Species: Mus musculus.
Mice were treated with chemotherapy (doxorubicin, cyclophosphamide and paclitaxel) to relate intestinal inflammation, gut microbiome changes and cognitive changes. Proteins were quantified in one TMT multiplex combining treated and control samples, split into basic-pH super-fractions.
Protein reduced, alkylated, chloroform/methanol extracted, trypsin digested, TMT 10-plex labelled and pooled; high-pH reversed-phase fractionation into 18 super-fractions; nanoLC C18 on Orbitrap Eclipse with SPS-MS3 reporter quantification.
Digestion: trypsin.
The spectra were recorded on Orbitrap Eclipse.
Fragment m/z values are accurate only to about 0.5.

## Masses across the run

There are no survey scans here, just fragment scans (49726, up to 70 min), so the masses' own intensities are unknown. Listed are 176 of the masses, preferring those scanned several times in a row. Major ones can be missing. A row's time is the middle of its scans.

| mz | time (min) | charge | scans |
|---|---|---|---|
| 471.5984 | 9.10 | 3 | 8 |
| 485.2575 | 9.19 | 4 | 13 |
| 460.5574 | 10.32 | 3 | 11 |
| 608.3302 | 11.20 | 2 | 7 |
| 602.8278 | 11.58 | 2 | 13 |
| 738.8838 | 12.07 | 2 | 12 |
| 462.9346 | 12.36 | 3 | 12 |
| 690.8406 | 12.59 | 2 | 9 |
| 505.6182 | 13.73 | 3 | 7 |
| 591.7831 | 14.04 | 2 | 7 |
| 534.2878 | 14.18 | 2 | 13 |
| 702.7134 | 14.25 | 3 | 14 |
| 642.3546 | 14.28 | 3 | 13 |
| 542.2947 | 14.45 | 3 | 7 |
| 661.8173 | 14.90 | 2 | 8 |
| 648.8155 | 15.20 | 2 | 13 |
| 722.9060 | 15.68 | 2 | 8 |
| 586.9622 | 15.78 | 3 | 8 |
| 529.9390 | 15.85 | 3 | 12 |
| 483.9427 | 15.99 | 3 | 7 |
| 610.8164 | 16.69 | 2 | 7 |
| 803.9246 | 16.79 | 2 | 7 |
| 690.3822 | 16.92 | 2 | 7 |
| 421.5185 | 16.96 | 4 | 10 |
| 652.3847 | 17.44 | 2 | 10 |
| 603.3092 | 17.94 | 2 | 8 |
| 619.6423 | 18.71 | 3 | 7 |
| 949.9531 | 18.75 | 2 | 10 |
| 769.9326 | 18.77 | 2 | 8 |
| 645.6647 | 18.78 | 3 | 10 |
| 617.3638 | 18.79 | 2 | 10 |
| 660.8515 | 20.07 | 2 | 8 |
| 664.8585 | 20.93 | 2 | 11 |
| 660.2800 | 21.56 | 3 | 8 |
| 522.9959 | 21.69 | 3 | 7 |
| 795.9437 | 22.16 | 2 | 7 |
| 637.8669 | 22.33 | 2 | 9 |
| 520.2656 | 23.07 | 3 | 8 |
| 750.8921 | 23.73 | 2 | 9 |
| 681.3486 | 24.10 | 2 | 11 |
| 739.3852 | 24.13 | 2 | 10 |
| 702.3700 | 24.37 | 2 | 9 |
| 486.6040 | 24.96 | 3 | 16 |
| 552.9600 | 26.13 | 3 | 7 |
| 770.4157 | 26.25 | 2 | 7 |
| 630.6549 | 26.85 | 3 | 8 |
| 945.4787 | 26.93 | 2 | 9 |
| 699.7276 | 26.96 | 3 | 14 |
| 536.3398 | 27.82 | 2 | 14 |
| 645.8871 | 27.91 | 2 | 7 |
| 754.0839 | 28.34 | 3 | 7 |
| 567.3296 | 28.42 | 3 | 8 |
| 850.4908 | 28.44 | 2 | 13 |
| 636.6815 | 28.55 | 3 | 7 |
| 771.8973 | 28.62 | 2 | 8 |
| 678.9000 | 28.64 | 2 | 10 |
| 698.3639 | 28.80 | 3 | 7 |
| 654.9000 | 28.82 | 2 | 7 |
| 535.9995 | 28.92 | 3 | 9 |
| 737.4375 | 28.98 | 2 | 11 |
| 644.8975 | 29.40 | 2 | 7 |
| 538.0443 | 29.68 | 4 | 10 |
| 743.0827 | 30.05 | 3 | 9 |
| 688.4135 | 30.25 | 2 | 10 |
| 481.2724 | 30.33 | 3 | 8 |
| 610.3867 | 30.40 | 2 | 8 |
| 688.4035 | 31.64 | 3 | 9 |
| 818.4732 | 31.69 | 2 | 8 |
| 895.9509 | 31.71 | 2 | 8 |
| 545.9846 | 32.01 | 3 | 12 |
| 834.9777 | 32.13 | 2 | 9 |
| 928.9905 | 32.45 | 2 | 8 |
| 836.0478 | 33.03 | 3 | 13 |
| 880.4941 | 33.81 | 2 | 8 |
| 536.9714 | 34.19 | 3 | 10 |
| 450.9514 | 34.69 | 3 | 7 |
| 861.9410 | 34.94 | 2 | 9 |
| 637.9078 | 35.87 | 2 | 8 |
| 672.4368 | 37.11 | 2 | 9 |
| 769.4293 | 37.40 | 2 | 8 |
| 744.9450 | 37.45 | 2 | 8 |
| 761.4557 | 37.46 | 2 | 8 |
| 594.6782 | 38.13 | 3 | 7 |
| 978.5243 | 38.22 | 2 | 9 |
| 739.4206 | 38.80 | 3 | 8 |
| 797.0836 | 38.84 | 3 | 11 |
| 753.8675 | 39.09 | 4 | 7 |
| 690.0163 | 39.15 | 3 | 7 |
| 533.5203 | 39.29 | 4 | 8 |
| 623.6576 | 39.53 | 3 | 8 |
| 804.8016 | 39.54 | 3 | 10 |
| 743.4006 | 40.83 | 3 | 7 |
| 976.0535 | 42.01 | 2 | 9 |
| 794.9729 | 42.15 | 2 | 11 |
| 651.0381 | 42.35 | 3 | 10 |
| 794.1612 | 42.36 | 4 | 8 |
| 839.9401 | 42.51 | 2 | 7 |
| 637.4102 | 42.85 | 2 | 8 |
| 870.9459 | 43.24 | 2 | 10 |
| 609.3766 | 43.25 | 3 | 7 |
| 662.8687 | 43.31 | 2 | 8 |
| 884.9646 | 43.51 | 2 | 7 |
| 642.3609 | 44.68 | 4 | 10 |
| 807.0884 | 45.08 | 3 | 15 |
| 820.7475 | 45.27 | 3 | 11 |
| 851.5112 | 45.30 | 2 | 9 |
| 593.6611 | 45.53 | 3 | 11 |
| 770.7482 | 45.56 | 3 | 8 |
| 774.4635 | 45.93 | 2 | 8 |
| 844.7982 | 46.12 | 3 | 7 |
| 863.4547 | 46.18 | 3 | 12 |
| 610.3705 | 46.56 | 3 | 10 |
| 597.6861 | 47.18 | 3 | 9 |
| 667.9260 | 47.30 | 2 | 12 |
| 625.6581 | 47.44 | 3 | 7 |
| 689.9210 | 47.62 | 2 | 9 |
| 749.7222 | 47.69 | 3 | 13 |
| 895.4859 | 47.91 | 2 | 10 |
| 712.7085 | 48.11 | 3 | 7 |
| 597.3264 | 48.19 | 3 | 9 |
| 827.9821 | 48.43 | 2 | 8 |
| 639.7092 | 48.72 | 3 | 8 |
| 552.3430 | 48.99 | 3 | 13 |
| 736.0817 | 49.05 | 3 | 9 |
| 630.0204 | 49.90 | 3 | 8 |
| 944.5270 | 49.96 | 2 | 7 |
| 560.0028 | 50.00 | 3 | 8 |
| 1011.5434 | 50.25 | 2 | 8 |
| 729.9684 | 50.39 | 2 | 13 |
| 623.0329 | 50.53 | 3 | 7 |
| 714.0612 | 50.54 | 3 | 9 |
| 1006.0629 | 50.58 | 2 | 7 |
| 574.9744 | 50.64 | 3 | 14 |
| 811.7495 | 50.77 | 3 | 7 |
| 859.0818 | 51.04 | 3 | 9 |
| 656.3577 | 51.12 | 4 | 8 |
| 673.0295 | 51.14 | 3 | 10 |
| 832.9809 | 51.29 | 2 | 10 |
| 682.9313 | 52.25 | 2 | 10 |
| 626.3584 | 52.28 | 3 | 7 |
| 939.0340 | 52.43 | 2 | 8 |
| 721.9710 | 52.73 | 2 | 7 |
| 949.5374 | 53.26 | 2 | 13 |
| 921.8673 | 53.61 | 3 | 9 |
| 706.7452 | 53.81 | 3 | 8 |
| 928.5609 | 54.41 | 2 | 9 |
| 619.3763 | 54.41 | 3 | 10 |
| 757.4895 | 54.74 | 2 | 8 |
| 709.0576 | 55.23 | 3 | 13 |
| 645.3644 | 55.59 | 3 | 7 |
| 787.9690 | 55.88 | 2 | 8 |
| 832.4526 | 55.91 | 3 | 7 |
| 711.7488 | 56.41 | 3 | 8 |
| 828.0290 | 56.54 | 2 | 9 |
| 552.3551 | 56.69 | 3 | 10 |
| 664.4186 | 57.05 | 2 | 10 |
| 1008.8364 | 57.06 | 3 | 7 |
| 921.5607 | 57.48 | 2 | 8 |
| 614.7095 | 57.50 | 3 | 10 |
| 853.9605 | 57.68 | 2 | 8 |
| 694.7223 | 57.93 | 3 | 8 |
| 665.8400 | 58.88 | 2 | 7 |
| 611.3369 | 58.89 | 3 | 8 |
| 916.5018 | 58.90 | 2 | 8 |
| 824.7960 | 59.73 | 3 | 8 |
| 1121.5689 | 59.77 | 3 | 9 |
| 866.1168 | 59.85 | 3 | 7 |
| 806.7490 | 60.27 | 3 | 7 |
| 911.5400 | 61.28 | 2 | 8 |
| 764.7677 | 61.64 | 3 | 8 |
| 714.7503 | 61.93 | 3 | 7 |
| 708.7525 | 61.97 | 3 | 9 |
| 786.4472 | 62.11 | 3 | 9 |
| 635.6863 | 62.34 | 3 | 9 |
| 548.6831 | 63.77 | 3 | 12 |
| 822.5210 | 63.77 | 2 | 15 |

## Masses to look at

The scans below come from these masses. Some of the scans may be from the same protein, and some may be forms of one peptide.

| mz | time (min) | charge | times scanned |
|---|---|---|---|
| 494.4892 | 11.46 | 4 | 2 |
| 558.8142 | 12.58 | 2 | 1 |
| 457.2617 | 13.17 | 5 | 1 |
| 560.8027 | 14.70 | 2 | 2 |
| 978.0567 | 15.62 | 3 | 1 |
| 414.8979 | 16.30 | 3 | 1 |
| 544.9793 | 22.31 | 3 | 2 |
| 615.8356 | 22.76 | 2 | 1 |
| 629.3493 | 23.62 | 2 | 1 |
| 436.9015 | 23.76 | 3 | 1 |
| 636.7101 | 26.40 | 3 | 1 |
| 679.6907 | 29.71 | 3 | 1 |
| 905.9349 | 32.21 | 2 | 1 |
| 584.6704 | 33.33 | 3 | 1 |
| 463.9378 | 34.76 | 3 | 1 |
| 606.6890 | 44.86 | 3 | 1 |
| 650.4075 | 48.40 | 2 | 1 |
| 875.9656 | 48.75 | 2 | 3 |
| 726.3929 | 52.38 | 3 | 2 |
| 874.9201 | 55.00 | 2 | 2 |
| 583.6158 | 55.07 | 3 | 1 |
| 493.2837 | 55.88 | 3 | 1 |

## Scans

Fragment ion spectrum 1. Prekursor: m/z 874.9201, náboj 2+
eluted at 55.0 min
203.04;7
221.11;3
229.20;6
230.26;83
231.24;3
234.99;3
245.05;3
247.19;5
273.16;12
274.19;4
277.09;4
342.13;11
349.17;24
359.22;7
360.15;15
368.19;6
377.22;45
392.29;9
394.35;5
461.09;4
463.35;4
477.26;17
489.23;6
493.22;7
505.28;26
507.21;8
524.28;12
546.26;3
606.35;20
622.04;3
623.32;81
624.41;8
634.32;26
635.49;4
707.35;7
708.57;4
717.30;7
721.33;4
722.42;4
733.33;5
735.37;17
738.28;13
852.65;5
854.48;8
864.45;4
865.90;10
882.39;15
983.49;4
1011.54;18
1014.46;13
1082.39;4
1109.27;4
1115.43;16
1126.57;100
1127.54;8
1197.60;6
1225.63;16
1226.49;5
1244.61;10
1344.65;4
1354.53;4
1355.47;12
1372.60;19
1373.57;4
Assignment: [TMT6plex]-FQETFEDVFSDR
Posterior probability: 99%
Source protein: Tartrate-resistant acid phosphatase type 5 (Acp5, Q05117)
Identified fragments: [(524.28, "y4"), (623.32, "y5"), (738.28, "y6"), (1014.46, "y8"), (1115.43, "y9"), (1244.61, "y10"), (1372.60, "y11"), (505.28, "b2"), (634.32, "b3"), (735.37, "b4"), (882.39, "b5"), (1011.54, "b6"), (1126.57, "b7"), (1225.63, "b8"), (273.16, "y2-NH3"), (359.22, "y3-H2O"), (360.15, "y3-NH3"), (507.21, "y4-NH3"), (721.33, "y6-NH3"), (717.30, "b4-H2O"), (864.45, "b5-H2O"), (349.17, "a1"), (477.26, "a2"), (606.35, "a3"), (707.35, "a4"), (854.48, "a5"), (983.49, "a6"), (1197.60, "a8"), (1344.65, "a9"), (377.22, "y3 or b1"), (865.90, "p-H2O(2+)"), (624.41, "y5+i"), (635.49, "b3+i"), (1127.54, "b7+i"), (1373.57, "y11+i")]

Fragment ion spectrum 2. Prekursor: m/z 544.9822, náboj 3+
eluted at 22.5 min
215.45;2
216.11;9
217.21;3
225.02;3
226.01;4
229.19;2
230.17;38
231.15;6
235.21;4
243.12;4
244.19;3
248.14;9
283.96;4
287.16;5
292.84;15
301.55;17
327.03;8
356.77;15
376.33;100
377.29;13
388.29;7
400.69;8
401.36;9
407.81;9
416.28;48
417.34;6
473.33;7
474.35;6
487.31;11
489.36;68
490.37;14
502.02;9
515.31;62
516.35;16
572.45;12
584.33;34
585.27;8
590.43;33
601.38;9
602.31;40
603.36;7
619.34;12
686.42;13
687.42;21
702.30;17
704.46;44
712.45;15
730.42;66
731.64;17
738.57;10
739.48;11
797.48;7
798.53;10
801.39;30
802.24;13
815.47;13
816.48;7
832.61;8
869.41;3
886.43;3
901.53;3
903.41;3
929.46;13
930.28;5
Assignment: [TMT6plex]-GEVSQAQNTLK[TMT6plex]
Posterior probability: 99%
Source protein: Early endosome antigen 1 (Eea1, Q8BL66)
Identified fragments: [(376.33, "y1"), (489.36, "y2"), (590.43, "y3"), (704.46, "y4"), (832.61, "y5"), (903.41, "y6"), (287.16, "b1"), (416.28, "b2"), (515.31, "b3"), (602.31, "b4"), (730.42, "b5"), (801.39, "b6"), (401.36, "b6(2+)"), (929.46, "b7"), (572.45, "y3-H2O"), (686.42, "y4-H2O"), (687.42, "y4-NH3"), (815.47, "y5-NH3"), (407.81, "y5-H2O(2+)"), (584.33, "b4-H2O"), (356.77, "b5-H2O(2+)"), (388.29, "a2"), (487.31, "a3"), (377.29, "y1+i"), (417.34, "b2+i"), (490.37, "y2+i"), (585.27, "b4-H2O+i"), (603.36, "b4+i"), (802.24, "b6+i"), (816.48, "y5-NH3+i"), (930.28, "b7+i")]

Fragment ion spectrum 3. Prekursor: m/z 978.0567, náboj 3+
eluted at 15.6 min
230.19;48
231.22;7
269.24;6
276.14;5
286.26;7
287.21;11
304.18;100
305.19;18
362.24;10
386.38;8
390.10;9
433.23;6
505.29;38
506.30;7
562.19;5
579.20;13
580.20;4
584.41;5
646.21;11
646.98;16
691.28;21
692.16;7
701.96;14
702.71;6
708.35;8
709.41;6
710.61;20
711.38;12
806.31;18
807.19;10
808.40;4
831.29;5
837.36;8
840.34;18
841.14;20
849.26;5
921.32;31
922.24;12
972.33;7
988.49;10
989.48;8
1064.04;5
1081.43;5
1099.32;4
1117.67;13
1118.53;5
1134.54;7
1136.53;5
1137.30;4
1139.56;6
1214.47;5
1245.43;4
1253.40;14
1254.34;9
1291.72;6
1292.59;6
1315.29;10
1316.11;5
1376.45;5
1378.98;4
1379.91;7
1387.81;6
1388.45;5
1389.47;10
Assignment: [TMT6plex]-C[Carbamidomethyl]DGEDDC[Carbamidomethyl]GDGSDEPK[TMT6plex]EEC[Carbamidomethyl]DER
Posterior probability: 99%
Source protein: Prolow-density lipoprotein receptor-related protein 1 (Lrp1, Q91ZX7)
Identified fragments: [(304.18, "y2"), (579.20, "y4"), (708.35, "y5"), (837.36, "y6"), (1291.72, "y8"), (646.21, "y8(2+)"), (840.34, "y12(2+)"), (1064.04, "y16(2+)"), (1214.47, "y19(2+)"), (390.10, "b1"), (505.29, "b2"), (691.28, "b4"), (806.31, "b5"), (921.32, "b6"), (1081.43, "b7"), (1253.40, "b9"), (1315.29, "b19(2+)"), (287.21, "y2-NH3"), (362.24, "a1"), (506.30, "b2+i"), (580.20, "y4+i"), (692.16, "b4+i"), (807.19, "b5+i"), (922.24, "b6+i"), (1254.34, "b9+i"), (1292.59, "y8+i")]

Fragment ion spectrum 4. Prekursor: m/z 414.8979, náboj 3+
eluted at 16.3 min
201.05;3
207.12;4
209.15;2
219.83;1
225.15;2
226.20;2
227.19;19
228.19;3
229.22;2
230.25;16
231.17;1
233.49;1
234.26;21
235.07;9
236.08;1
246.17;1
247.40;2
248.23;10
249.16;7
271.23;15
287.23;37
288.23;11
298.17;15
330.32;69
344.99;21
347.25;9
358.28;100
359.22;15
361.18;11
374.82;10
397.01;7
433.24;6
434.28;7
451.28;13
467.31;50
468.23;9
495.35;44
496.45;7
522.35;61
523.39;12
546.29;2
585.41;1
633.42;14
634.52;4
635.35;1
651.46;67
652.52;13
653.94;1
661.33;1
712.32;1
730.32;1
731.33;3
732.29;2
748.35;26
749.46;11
Assignment: [TMT6plex]-GAHPEAYLR
Posterior probability: 99%
Source protein: N-acetylglucosamine-6-phosphate deacetylase (Amdhd2, Q8JZV7)
Identified fragments: [(288.23, "y2"), (451.28, "y3"), (226.20, "y3(2+)"), (522.35, "y4"), (651.46, "y5"), (748.35, "y6"), (374.82, "y6(2+)"), (287.23, "b1"), (358.28, "b2"), (495.35, "b3"), (248.23, "b3(2+)"), (361.18, "b5(2+)"), (397.01, "b6(2+)"), (271.23, "y2-NH3"), (433.24, "y3-H2O"), (633.42, "y5-H2O"), (731.33, "y6-NH3"), (330.32, "a2"), (467.31, "a3"), (359.22, "b2+i"), (496.45, "b3+i"), (523.39, "y4+i"), (634.52, "y5-H2O+i"), (652.52, "y5+i"), (732.29, "y6-NH3+i"), (749.46, "y6+i")]

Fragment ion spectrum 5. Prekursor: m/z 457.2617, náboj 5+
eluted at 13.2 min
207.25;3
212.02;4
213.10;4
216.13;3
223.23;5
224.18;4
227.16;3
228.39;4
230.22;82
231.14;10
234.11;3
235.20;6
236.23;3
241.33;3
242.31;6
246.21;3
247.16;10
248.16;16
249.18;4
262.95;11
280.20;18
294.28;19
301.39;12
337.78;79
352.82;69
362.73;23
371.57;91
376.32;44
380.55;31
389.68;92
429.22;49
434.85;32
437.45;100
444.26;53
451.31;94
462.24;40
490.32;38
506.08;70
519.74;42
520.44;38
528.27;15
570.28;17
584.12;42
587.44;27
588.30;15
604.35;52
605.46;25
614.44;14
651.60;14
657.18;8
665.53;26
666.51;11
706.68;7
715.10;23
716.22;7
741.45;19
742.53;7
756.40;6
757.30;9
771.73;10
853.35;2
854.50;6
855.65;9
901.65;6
Assignment: [TMT6plex]-K[TMT6plex]PGC[Carbamidomethyl]HQYVIHNNK[TMT6plex]
Posterior probability: 99%
Source protein: Insulin receptor (Insr, P15208)
Identified fragments: [(376.32, "y1"), (490.32, "y2"), (604.35, "y3"), (741.45, "y4"), (854.50, "y5"), (587.44, "b1"), (294.28, "b1(2+)"), (901.65, "b4"), (451.31, "b4(2+)"), (519.74, "b5(2+)"), (584.12, "b6(2+)"), (389.68, "b6(3+)"), (665.53, "b7(2+)"), (444.26, "b7(3+)"), (715.10, "b8(2+)"), (371.57, "b3(2+) or y4(2+)"), (771.73, "b9(2+) or y10(2+)"), (605.46, "y3+i"), (742.53, "y4+i")]

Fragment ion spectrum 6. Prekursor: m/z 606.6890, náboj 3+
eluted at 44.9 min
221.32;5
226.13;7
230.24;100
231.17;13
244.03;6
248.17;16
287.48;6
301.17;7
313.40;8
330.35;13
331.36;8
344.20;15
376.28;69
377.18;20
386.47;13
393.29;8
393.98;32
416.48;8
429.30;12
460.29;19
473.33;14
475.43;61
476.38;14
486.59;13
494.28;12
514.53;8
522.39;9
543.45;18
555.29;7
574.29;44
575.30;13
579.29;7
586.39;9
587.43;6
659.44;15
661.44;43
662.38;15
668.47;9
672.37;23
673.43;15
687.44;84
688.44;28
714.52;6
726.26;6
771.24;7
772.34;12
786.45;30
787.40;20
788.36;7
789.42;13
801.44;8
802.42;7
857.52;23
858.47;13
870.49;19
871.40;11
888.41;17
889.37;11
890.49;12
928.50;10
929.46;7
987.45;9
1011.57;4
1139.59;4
Assignment: [TMT6plex]-TENIVAATQWVK[TMT6plex]
Posterior probability: 99%
Source protein: Cis-retinol/3alpha hydroxysterol short-chain dehydrogenase-like protein (Rdh16f2, Q8K3M1)
Identified fragments: [(376.28, "y1"), (475.43, "y2"), (661.44, "y3"), (789.42, "y4"), (890.49, "y5"), (460.29, "b2"), (574.29, "b3"), (687.44, "b4"), (786.45, "b5"), (393.98, "b5(2+)"), (857.52, "b6"), (429.30, "b6(2+)"), (928.50, "b7"), (579.29, "b9(2+)"), (672.37, "b10(2+)"), (1011.57, "b8-H2O"), (1139.59, "b9-H2O"), (659.44, "a4"), (377.18, "y1+i"), (476.38, "y2+i"), (575.30, "b3+i"), (662.38, "y3+i"), (688.44, "b4+i"), (787.40, "b5+i"), (858.47, "b6+i"), (929.46, "b7+i")]

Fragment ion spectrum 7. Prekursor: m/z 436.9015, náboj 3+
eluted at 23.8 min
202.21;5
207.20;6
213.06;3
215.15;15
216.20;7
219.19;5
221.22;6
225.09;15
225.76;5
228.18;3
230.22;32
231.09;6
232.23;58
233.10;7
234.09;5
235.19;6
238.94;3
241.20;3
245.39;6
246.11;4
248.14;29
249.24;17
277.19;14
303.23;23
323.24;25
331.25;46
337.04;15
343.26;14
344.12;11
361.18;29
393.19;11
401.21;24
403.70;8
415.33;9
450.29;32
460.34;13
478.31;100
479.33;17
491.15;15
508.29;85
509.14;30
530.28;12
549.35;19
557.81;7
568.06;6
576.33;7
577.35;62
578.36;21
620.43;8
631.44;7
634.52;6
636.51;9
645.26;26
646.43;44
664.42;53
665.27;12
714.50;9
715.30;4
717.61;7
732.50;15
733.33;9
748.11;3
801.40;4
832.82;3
Assignment: [TMT6plex]-TFVSHFEGR
Posterior probability: 99%
Source protein: N-acetylglucosamine-1-phosphodiester alpha-N-acetylglucosaminidase (Nagpa, Q8BJ48)
Identified fragments: [(232.23, "y2"), (361.18, "y3"), (508.29, "y4"), (645.26, "y5"), (323.24, "y5(2+)"), (732.50, "y6"), (331.25, "b1"), (478.31, "b2"), (577.35, "b3"), (664.42, "b4"), (801.40, "b5"), (401.21, "b5(2+)"), (568.06, "b8(2+)"), (215.15, "y2-NH3"), (460.34, "b2-H2O"), (646.43, "b4-H2O"), (530.28, "b7-H2O(2+)"), (303.23, "a1"), (450.29, "a2"), (549.35, "a3"), (479.33, "b2+i"), (509.14, "y4+i"), (578.36, "b3+i"), (665.27, "b4+i"), (733.33, "y6+i")]

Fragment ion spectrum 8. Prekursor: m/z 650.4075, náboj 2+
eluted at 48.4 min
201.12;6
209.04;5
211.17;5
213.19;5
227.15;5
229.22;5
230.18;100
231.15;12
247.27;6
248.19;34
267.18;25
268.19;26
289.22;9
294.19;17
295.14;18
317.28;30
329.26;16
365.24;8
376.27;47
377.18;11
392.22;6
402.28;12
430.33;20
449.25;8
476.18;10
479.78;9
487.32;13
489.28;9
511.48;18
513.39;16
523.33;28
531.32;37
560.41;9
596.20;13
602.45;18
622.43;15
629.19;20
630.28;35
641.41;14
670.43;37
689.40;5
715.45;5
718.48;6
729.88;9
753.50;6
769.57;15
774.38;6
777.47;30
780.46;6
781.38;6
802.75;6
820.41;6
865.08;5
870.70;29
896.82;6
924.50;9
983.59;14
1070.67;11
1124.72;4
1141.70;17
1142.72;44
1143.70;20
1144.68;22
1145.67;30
Assignment: [TMT6plex]-SITVFFK[TMT6plex]
Posterior probability: 99%
Source protein: Monocarboxylate transporter 1 (Slc16a1, P53986)
Identified fragments: [(376.27, "y1"), (523.33, "y2"), (670.43, "y3"), (769.57, "y4"), (983.59, "y6"), (317.28, "b1"), (430.33, "b2"), (531.32, "b3"), (630.28, "b4"), (777.47, "b5"), (924.50, "b6"), (513.39, "b3-H2O"), (289.22, "a1"), (402.28, "a2"), (602.45, "a4"), (641.41, "p-H2O(2+)"), (377.18, "y1+i")]

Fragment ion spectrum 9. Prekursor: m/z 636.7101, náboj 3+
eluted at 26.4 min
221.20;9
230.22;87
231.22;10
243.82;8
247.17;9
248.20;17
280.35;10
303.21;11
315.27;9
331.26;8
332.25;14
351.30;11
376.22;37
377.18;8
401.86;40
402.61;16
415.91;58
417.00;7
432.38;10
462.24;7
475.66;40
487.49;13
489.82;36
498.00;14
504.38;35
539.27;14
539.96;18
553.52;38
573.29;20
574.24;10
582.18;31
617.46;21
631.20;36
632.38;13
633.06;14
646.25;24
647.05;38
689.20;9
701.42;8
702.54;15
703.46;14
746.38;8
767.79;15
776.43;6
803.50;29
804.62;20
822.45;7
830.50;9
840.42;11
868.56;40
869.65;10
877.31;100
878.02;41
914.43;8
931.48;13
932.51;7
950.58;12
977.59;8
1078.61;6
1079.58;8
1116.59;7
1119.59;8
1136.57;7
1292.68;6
Assignment: [TMT6plex]-K[TMT6plex]NEFQGELQK[TMT6plex]
Posterior probability: 99%
Source protein: Golgi membrane protein 1 (Golm1, Q91XA2)
Identified fragments: [(376.22, "y1"), (504.38, "y2"), (617.46, "y3"), (746.38, "y4"), (803.50, "y5"), (402.61, "y5(2+)"), (931.48, "y6"), (1078.61, "y7"), (539.96, "y7(2+)"), (701.42, "b2"), (351.30, "b2(2+)"), (830.50, "b3"), (415.91, "b3(2+)"), (977.59, "b4"), (553.52, "b5(2+)"), (582.18, "b6(2+)"), (646.25, "b7(2+)"), (377.18, "y1+i"), (804.62, "y5+i"), (932.51, "y6+i")]

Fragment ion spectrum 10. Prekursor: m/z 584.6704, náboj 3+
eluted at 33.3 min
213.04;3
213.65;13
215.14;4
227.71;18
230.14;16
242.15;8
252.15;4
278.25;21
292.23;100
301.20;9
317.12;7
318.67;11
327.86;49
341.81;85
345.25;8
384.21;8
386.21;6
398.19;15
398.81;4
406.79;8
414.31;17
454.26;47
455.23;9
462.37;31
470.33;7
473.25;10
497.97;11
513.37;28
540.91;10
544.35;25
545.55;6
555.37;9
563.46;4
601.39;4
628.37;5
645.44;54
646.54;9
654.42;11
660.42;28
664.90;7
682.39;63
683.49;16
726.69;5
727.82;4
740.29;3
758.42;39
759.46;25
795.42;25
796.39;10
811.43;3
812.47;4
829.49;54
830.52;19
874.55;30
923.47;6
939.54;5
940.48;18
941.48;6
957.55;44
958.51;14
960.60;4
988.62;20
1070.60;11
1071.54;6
Assignment: [TMT6plex]-SHEVIQALTAQGIR
Posterior probability: 99%
Source protein: N-acetylglucosamine-6-phosphate deacetylase (Amdhd2, Q8JZV7)
Identified fragments: [(345.25, "y3"), (473.25, "y4"), (544.35, "y5"), (645.44, "y6"), (758.42, "y7"), (829.49, "y8"), (957.55, "y9"), (1070.60, "y10"), (317.12, "b1"), (454.26, "b2"), (227.71, "b2(2+)"), (292.23, "b3(2+)"), (682.39, "b4"), (341.81, "b4(2+)"), (795.42, "b5"), (398.19, "b5(2+)"), (923.47, "b6"), (462.37, "b6(2+)"), (497.97, "b7(2+)"), (628.37, "y6-NH3"), (812.47, "y8-NH3"), (939.54, "y9-H2O"), (940.48, "y9-NH3"), (470.33, "y9-H2O(2+)"), (555.37, "a3"), (654.42, "a4"), (545.55, "y5+i"), (646.54, "y6+i"), (683.49, "b4+i"), (796.39, "b5+i"), (830.52, "y8+i"), (941.48, "y9-NH3+i"), (958.51, "y9+i"), (1071.54, "y10+i")]

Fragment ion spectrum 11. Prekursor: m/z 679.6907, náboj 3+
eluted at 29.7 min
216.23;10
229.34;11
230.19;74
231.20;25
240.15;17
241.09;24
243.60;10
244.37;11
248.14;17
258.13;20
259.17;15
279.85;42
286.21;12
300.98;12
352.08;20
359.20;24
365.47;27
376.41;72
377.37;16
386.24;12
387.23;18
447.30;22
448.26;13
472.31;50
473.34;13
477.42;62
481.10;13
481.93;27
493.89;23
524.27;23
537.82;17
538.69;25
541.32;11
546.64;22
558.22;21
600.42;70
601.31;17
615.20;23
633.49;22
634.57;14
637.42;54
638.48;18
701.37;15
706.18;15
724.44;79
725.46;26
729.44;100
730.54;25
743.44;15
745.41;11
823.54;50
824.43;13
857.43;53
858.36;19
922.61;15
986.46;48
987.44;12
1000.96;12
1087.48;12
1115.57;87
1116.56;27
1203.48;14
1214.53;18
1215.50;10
Assignment: [TMT6plex]-ELQEQEEVVSC[Carbamidomethyl]TK[TMT6plex]
Posterior probability: 99%
Source protein: Early endosome antigen 1 (Eea1, Q8BL66)
Identified fragments: [(376.41, "y1"), (477.42, "y2"), (637.42, "y3"), (724.44, "y4"), (823.54, "y5"), (922.61, "y6"), (359.20, "b1"), (472.31, "b2"), (600.42, "b3"), (729.44, "b4"), (857.43, "b5"), (986.46, "b6"), (493.89, "b6(2+)"), (1115.57, "b7"), (377.37, "y1+i"), (473.34, "b2+i"), (601.31, "b3+i"), (638.48, "y3+i"), (725.46, "y4+i"), (730.54, "b4+i"), (824.43, "y5+i"), (858.36, "b5+i"), (987.44, "b6+i"), (1116.56, "b7+i")]

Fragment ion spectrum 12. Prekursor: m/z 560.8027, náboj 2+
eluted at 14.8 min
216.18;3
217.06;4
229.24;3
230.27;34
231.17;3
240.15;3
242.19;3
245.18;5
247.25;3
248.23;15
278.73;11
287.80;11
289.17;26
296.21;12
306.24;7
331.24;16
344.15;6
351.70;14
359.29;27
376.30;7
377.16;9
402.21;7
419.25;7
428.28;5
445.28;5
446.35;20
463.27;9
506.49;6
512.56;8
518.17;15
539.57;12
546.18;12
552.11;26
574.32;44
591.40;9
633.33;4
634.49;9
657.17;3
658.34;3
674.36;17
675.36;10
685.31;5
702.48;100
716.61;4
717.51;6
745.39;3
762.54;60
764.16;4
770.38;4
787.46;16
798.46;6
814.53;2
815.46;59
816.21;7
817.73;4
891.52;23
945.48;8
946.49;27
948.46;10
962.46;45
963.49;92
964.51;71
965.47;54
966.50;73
Assignment: [TMT6plex]-ESQQLMR
Posterior probability: 99%
Source protein: Early endosome antigen 1 (Eea1, Q8BL66)
Identified fragments: [(306.24, "y2"), (419.25, "y3"), (762.54, "y6"), (359.29, "b1"), (446.35, "b2"), (574.32, "b3"), (702.48, "b4"), (815.46, "b5"), (946.49, "b6"), (289.17, "y2-NH3"), (402.21, "y3-NH3"), (658.34, "y5-NH3"), (745.39, "y6-NH3"), (428.28, "b2-H2O"), (685.31, "b4-NH3"), (798.46, "b5-NH3"), (331.24, "a1"), (546.18, "a3"), (552.11, "p-H2O(2+)")]

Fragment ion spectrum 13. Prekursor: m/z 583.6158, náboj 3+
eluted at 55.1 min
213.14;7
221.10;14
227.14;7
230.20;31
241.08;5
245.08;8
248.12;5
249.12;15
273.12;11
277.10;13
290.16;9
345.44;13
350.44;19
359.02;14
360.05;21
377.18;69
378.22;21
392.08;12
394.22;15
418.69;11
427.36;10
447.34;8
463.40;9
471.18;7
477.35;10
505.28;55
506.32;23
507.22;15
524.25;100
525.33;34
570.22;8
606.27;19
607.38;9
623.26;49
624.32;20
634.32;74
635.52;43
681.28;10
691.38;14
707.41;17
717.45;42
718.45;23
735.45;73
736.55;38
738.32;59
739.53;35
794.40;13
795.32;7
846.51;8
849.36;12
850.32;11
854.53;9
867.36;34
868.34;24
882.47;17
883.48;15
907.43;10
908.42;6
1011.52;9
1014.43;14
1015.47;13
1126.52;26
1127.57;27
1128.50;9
The same neutral mass as scan 1, in a different charge state and at about the same time. The peaks in common include scan 1's b4, b5, b6, b7, y4, y5, y6 and y8.
Assignment: [TMT6plex]-FQETFEDVFSDR
Posterior probability: 99%
Source protein: Tartrate-resistant acid phosphatase type 5 (Acp5, Q05117)
Identified fragments: [(290.16, "y2"), (524.25, "y4"), (623.26, "y5"), (738.32, "y6"), (867.36, "y7"), (1014.43, "y8"), (505.28, "b2"), (634.32, "b3"), (735.45, "b4"), (882.47, "b5"), (1011.52, "b6"), (1126.52, "b7"), (273.12, "y2-NH3"), (849.36, "y7-H2O"), (717.45, "b4-H2O"), (477.35, "a2"), (707.41, "a4"), (377.18, "y3 or b1"), (606.27, "y5-NH3 or a3"), (525.33, "y4+i"), (624.32, "y5+i"), (718.45, "b4-H2O+i"), (736.55, "b4+i"), (868.34, "y7+i")]

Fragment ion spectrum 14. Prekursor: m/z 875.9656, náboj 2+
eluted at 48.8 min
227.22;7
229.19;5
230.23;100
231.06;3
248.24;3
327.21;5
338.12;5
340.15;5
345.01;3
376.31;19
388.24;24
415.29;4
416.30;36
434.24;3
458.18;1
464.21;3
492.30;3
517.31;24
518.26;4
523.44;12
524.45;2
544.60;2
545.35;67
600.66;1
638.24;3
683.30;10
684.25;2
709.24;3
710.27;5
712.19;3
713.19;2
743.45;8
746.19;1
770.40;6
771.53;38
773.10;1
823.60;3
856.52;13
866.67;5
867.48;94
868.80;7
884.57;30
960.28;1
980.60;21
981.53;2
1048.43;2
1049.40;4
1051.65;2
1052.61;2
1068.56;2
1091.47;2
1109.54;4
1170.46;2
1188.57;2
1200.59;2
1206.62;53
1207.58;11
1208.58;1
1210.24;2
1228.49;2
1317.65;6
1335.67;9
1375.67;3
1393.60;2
Assignment: [TMT6plex]-WEPELPSC[Carbamidomethyl]FK[TMT6plex]
Posterior probability: 99%
Source protein: Complement component receptor 1-like protein (Cr1l, Q64735)
Identified fragments: [(376.31, "y1"), (523.44, "y2"), (683.30, "y3"), (770.40, "y4"), (867.48, "y5"), (434.24, "y5(2+)"), (980.60, "y6"), (1109.54, "y7"), (1206.62, "y8"), (1335.67, "y9"), (416.30, "b1"), (545.35, "b2"), (771.53, "b4"), (884.57, "b5"), (981.53, "b6"), (1068.56, "b7"), (1228.49, "b8"), (1375.67, "b9"), (1317.65, "y9-H2O"), (388.24, "a1"), (517.31, "a2"), (743.45, "a4"), (856.52, "a5"), (524.45, "y2+i"), (684.25, "y3+i"), (1207.58, "y8+i")]

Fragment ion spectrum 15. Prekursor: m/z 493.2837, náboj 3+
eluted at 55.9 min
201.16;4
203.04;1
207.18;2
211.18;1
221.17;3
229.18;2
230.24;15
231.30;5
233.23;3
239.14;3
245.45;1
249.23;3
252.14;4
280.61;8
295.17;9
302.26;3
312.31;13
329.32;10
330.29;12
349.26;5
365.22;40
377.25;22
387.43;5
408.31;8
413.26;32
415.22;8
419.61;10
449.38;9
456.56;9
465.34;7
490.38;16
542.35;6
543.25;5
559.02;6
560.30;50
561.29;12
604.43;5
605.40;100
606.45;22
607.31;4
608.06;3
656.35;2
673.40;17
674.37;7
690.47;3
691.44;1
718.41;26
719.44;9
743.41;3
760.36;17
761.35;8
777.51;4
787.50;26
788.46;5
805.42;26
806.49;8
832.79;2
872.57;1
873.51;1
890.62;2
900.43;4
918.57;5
Assignment: [TMT6plex]-FLDLSLFTHR
Posterior probability: 99%
Source protein: Monocarboxylate transporter 1 (Slc16a1, P53986)
Identified fragments: [(312.31, "y2"), (413.26, "y3"), (560.30, "y4"), (673.40, "y5"), (760.36, "y6"), (873.51, "y7"), (330.29, "y8(3+)"), (377.25, "b1"), (490.38, "b2"), (605.40, "b3"), (718.41, "b4"), (805.42, "b5"), (918.57, "b6"), (295.17, "y2-NH3"), (743.41, "y6-NH3"), (787.50, "b5-H2O"), (349.26, "a1"), (690.47, "a4"), (561.29, "y4+i"), (606.45, "b3+i"), (674.37, "y5+i"), (719.44, "b4+i"), (761.35, "y6+i"), (788.46, "b5-H2O+i"), (806.49, "b5+i")]

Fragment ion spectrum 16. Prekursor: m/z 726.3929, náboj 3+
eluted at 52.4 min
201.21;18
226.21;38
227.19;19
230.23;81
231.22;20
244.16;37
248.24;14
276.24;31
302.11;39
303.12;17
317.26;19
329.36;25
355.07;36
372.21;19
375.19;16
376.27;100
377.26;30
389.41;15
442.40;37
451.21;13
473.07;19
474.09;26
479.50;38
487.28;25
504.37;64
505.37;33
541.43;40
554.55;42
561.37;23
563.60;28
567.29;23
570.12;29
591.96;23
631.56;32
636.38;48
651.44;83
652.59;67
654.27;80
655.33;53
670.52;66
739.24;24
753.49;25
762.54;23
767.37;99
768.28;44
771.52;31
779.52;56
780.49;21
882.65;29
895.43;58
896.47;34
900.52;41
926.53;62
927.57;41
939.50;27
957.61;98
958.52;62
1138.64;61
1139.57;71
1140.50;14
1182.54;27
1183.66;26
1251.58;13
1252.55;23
Assignment: [TMT6plex]-SYSSLQQDIFQFQK[TMT6plex]
Posterior probability: 99%
Source protein: Golgi membrane protein 1 (Golm1, Q91XA2)
Identified fragments: [(376.27, "y1"), (504.37, "y2"), (651.44, "y3"), (779.52, "y4"), (926.53, "y5"), (317.26, "b1"), (567.29, "b3"), (654.27, "b4"), (767.37, "b5"), (895.43, "b6"), (1138.64, "b8"), (570.12, "b8(2+)"), (1251.58, "b9"), (487.28, "y2-NH3"), (753.49, "y10-H2O(2+)"), (762.54, "y10(2+) or y4-NH3"), (377.26, "y1+i"), (768.28, "b5+i"), (780.49, "y4+i"), (896.47, "b6+i"), (927.57, "y5+i")]

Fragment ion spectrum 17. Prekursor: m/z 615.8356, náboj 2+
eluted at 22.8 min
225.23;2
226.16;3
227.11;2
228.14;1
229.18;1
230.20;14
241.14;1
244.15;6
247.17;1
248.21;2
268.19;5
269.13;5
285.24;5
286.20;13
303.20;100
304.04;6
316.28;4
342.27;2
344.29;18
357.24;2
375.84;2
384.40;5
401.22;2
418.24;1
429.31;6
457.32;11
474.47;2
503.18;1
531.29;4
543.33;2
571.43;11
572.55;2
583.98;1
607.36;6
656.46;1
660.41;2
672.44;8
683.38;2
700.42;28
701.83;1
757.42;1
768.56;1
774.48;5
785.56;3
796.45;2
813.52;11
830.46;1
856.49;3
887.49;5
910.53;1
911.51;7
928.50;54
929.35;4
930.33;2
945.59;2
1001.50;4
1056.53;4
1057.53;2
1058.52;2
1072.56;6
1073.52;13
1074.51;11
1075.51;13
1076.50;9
Assignment: [TMT6plex]-NLNELDQR
Posterior probability: 99%
Source protein: Cis-retinol/3alpha hydroxysterol short-chain dehydrogenase-like protein (Rdh16f2, Q8K3M1)
Identified fragments: [(303.20, "y2"), (418.24, "y3"), (531.29, "y4"), (774.48, "y6"), (887.49, "y7"), (344.29, "b1"), (457.32, "b2"), (571.43, "b3"), (700.42, "b4"), (813.52, "b5"), (928.50, "b6"), (1056.53, "b7"), (285.24, "y2-H2O"), (286.20, "y2-NH3"), (911.51, "b6-NH3"), (316.28, "a1"), (429.31, "a2"), (543.33, "a3"), (672.44, "a4"), (785.56, "a5"), (572.55, "b3+i"), (929.35, "b6+i"), (1057.53, "b7+i")]

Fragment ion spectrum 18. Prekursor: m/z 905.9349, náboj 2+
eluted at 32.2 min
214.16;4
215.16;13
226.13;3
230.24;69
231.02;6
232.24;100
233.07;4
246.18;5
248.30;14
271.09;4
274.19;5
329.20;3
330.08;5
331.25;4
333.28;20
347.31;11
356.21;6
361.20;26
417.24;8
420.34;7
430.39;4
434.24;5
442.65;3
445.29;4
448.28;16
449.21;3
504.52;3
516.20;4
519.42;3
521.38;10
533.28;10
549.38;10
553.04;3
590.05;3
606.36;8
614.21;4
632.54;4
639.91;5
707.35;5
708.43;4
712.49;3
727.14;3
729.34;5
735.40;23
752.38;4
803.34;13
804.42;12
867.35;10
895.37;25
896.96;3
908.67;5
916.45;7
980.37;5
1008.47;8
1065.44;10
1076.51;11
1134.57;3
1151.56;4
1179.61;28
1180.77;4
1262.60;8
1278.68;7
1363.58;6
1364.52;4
Assignment: [TMT6plex]-MSTGEC[Carbamidomethyl]LGNVVSDGR
Posterior probability: 99%
Source protein: N-acetylglucosamine-1-phosphodiester alpha-N-acetylglucosaminidase (Nagpa, Q8BJ48)
Identified fragments: [(232.24, "y2"), (347.31, "y3"), (434.24, "y4"), (533.28, "y5"), (803.34, "y8"), (916.45, "y9"), (1076.51, "y10"), (1262.60, "y12"), (1363.58, "y13"), (361.20, "b1"), (448.28, "b2"), (549.38, "b3"), (606.36, "b4"), (735.40, "b5"), (895.37, "b6"), (1008.47, "b7"), (1065.44, "b8"), (1179.61, "b9"), (1278.68, "b10"), (214.16, "y2-H2O"), (215.16, "y2-NH3"), (329.20, "y3-H2O"), (330.08, "y3-NH3"), (417.24, "y4-NH3"), (516.20, "y5-NH3"), (729.34, "y7-NH3"), (430.39, "b2-H2O"), (333.28, "a1"), (420.34, "a2"), (521.38, "a3"), (707.35, "a5"), (867.35, "a6"), (1151.56, "a9"), (896.96, "p-H2O(2+)"), (449.21, "b2+i"), (1180.77, "b9+i"), (1364.52, "y13+i")]

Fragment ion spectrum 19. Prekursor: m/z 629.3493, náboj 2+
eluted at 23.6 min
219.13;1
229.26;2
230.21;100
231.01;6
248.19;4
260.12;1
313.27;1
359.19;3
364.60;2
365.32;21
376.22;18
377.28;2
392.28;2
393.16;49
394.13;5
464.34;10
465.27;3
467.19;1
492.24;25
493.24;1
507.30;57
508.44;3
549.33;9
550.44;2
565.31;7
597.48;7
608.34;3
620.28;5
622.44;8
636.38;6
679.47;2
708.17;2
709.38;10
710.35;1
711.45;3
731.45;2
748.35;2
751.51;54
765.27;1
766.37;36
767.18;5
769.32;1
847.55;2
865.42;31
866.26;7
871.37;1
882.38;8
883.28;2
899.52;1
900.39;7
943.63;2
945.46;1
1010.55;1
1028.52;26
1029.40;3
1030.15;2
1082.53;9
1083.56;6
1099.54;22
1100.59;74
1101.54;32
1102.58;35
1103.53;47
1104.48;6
Assignment: [TMT6plex]-YVGSDMK[TMT6plex]
Posterior probability: 99%
Source protein: Prolow-density lipoprotein receptor-related protein 1 (Lrp1, Q91ZX7)
Identified fragments: [(376.22, "y1"), (507.30, "y2"), (622.44, "y3"), (709.38, "y4"), (766.37, "y5"), (865.42, "y6"), (393.16, "b1"), (492.24, "b2"), (549.33, "b3"), (636.38, "b4"), (751.51, "b5"), (882.38, "b6"), (359.19, "y1-NH3"), (365.32, "a1"), (464.34, "a2"), (608.34, "a4"), (620.28, "p-H2O(2+)"), (377.28, "y1+i"), (394.13, "b1+i"), (493.24, "b2+i"), (508.44, "y2+i"), (550.44, "b3+i"), (710.35, "y4+i"), (767.18, "y5+i"), (866.26, "y6+i"), (883.28, "b6+i")]

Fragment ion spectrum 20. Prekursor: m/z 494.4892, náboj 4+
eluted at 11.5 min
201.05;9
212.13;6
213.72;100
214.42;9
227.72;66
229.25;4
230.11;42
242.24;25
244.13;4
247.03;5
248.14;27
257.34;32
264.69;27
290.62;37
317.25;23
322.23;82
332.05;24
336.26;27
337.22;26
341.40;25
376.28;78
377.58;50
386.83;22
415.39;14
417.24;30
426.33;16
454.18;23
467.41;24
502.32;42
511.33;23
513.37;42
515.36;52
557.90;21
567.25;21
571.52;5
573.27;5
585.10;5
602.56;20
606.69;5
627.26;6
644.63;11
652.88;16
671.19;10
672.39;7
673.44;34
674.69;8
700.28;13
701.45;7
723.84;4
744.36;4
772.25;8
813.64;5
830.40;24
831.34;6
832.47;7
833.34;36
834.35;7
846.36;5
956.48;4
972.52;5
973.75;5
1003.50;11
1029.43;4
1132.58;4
Assignment: [TMT6plex]-SHGC[Carbamidomethyl]TAEGLC[Carbamidomethyl]C[Carbamidomethyl]HK[TMT6plex]
Posterior probability: 99%
Source protein: Insulin receptor (Insr, P15208)
Identified fragments: [(376.28, "y1"), (513.37, "y2"), (257.34, "y2(2+)"), (673.44, "y3"), (833.34, "y4"), (417.24, "y4(2+)"), (1003.50, "y6"), (502.32, "y6(2+)"), (1132.58, "y7"), (567.25, "y7(2+)"), (602.56, "y8(2+)"), (652.88, "y9(2+)"), (317.25, "b1"), (454.18, "b2"), (227.72, "b2(2+)"), (511.33, "b3"), (671.19, "b4"), (336.26, "b4(2+)"), (772.25, "b5"), (386.83, "b5(2+)"), (972.52, "b7"), (1029.43, "b8"), (515.36, "b8(2+)"), (557.90, "y7-H2O(2+)"), (426.33, "a2"), (744.36, "a5"), (834.35, "y4+i")]

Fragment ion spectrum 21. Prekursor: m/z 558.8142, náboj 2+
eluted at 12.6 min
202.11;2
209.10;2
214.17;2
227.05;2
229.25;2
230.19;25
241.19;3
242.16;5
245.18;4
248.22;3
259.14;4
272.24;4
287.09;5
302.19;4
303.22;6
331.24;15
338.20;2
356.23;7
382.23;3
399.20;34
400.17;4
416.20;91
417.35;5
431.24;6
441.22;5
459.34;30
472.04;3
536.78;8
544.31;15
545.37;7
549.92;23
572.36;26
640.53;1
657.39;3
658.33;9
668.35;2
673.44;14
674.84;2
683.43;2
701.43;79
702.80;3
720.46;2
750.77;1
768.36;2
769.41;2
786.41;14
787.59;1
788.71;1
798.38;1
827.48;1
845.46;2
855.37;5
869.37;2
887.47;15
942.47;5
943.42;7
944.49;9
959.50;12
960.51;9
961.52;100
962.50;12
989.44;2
Assignment: [TMT6plex]-TQIEPGSR
Posterior probability: 99%
Source protein: Peptidyl-tRNA hydrolase 2, mitochondrial (Ptrh2, Q8R2Y8)
Identified fragments: [(416.20, "y4"), (658.33, "y6"), (786.41, "y7"), (331.24, "b1"), (459.34, "b2"), (572.36, "b3"), (701.43, "b4"), (855.37, "b6"), (942.47, "b7"), (245.18, "y2-NH3"), (302.19, "y3-NH3"), (399.20, "y4-NH3"), (769.41, "y7-NH3"), (441.22, "b2-H2O"), (683.43, "b4-H2O"), (303.22, "a1"), (431.24, "a2"), (544.31, "a3"), (673.44, "a4"), (549.92, "p-H2O(2+)"), (400.17, "y4-NH3+i"), (417.35, "y4+i"), (787.59, "y7+i")]

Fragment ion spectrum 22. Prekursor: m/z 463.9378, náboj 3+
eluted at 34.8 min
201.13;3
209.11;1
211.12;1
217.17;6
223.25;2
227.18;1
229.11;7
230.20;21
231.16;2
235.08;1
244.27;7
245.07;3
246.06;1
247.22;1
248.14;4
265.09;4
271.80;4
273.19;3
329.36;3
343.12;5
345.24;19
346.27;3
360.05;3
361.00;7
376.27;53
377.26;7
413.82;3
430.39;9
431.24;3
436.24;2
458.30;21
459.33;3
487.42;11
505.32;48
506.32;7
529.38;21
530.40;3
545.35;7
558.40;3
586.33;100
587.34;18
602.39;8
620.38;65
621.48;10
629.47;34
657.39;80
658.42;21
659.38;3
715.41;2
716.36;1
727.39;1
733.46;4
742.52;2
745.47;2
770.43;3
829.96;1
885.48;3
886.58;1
Assignment: [TMT6plex]-DLAGALDEK[TMT6plex]
Posterior probability: 99%
Source protein: ADP-ribosylation factor-like protein 8A (Arl8a, Q8VEH3)
Identified fragments: [(376.27, "y1"), (505.32, "y2"), (620.38, "y3"), (733.46, "y4"), (345.24, "b1"), (458.30, "b2"), (529.38, "b3"), (586.33, "b4"), (657.39, "b5"), (329.36, "b5(2+)"), (770.43, "b6"), (885.48, "b7"), (602.39, "y3-H2O"), (430.39, "a2"), (377.26, "y1+i"), (459.33, "b2+i"), (506.32, "y2+i"), (530.40, "b3+i"), (587.34, "b4+i"), (621.48, "y3+i"), (658.42, "b5+i"), (886.58, "b7+i")]

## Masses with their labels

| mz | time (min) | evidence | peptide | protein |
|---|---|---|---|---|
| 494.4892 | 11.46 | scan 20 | [TMT6plex]-SHGC[Carbamidomethyl]TAEGLC[Carbamidomethyl]C[Carbamidomethyl]HK[TMT6plex] | Insr |
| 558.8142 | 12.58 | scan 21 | [TMT6plex]-TQIEPGSR | Ptrh2 |
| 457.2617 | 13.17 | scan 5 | [TMT6plex]-K[TMT6plex]PGC[Carbamidomethyl]HQYVIHNNK[TMT6plex] | Insr |
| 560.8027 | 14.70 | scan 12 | [TMT6plex]-ESQQLMR | Eea1 |
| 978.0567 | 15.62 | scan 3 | [TMT6plex]-C[Carbamidomethyl]DGEDDC[Carbamidomethyl]GDGSDEPK[TMT6plex]EEC[Carbamidomethyl]DER | Lrp1 |
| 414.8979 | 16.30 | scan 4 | [TMT6plex]-GAHPEAYLR | Amdhd2 |
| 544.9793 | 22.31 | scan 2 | [TMT6plex]-GEVSQAQNTLK[TMT6plex] | Eea1 |
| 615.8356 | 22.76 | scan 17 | [TMT6plex]-NLNELDQR | Rdh16f2 |
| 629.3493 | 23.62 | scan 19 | [TMT6plex]-YVGSDMK[TMT6plex] | Lrp1 |
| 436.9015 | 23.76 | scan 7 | [TMT6plex]-TFVSHFEGR | Nagpa |
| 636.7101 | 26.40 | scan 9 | [TMT6plex]-K[TMT6plex]NEFQGELQK[TMT6plex] | Golm1 |
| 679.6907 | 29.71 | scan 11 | [TMT6plex]-ELQEQEEVVSC[Carbamidomethyl]TK[TMT6plex] | Eea1 |
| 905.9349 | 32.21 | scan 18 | [TMT6plex]-MSTGEC[Carbamidomethyl]LGNVVSDGR | Nagpa |
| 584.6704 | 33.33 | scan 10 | [TMT6plex]-SHEVIQALTAQGIR | Amdhd2 |
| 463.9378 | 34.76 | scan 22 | [TMT6plex]-DLAGALDEK[TMT6plex] | Arl8a |
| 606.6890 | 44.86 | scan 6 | [TMT6plex]-TENIVAATQWVK[TMT6plex] | Rdh16f2 |
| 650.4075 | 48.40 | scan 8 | [TMT6plex]-SITVFFK[TMT6plex] | Slc16a1 |
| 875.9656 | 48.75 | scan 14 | [TMT6plex]-WEPELPSC[Carbamidomethyl]FK[TMT6plex] | Cr1l |
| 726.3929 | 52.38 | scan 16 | [TMT6plex]-SYSSLQQDIFQFQK[TMT6plex] | Golm1 |
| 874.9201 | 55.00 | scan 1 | [TMT6plex]-FQETFEDVFSDR | Acp5 |
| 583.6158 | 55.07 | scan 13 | [TMT6plex]-FQETFEDVFSDR | Acp5 |
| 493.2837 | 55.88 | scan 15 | [TMT6plex]-FLDLSLFTHR | Slc16a1 |

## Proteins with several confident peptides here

- Scans 2, 11 and 12: 3 peptides of Early endosome antigen 1 (Eea1, Q8BL66). These scans cover residues 773-785, 938-948 and 1191-1197 of its 1411 residues.
- Scans 3 and 19: 2 peptides of Prolow-density lipoprotein receptor-related protein 1 (Lrp1, Q91ZX7). These scans cover residues 2449-2455 and 3515-3535 of its 4545 residues.
- Scans 4 and 10: 2 peptides of N-acetylglucosamine-6-phosphate deacetylase (Amdhd2, Q8JZV7). These scans cover residues 153-161 and 193-206 of its 409 residues.
- Scans 5 and 20: 2 peptides of Insulin receptor (Insr, P15208). These scans cover residues 225-237 and 298-310 of its 1372 residues.
- Scans 6 and 17: 2 peptides of Cis-retinol/3alpha hydroxysterol short-chain dehydrogenase-like protein (Rdh16f2, Q8K3M1). These scans cover residues 87-98 and 250-257 of its 318 residues.
- Scans 7 and 18: 2 peptides of N-acetylglucosamine-1-phosphodiester alpha-N-acetylglucosaminidase (Nagpa, Q8BJ48). These scans cover residues 81-89 and 144-158 of its 517 residues.
- Scans 8 and 15: 2 peptides of Monocarboxylate transporter 1 (Slc16a1, P53986). These scans cover residues 39-45 and 245-254 of its 493 residues.
- Scans 9 and 16: 2 peptides of Golgi membrane protein 1 (Golm1, Q91XA2). These scans cover residues 67-76 and 130-143 of its 393 residues.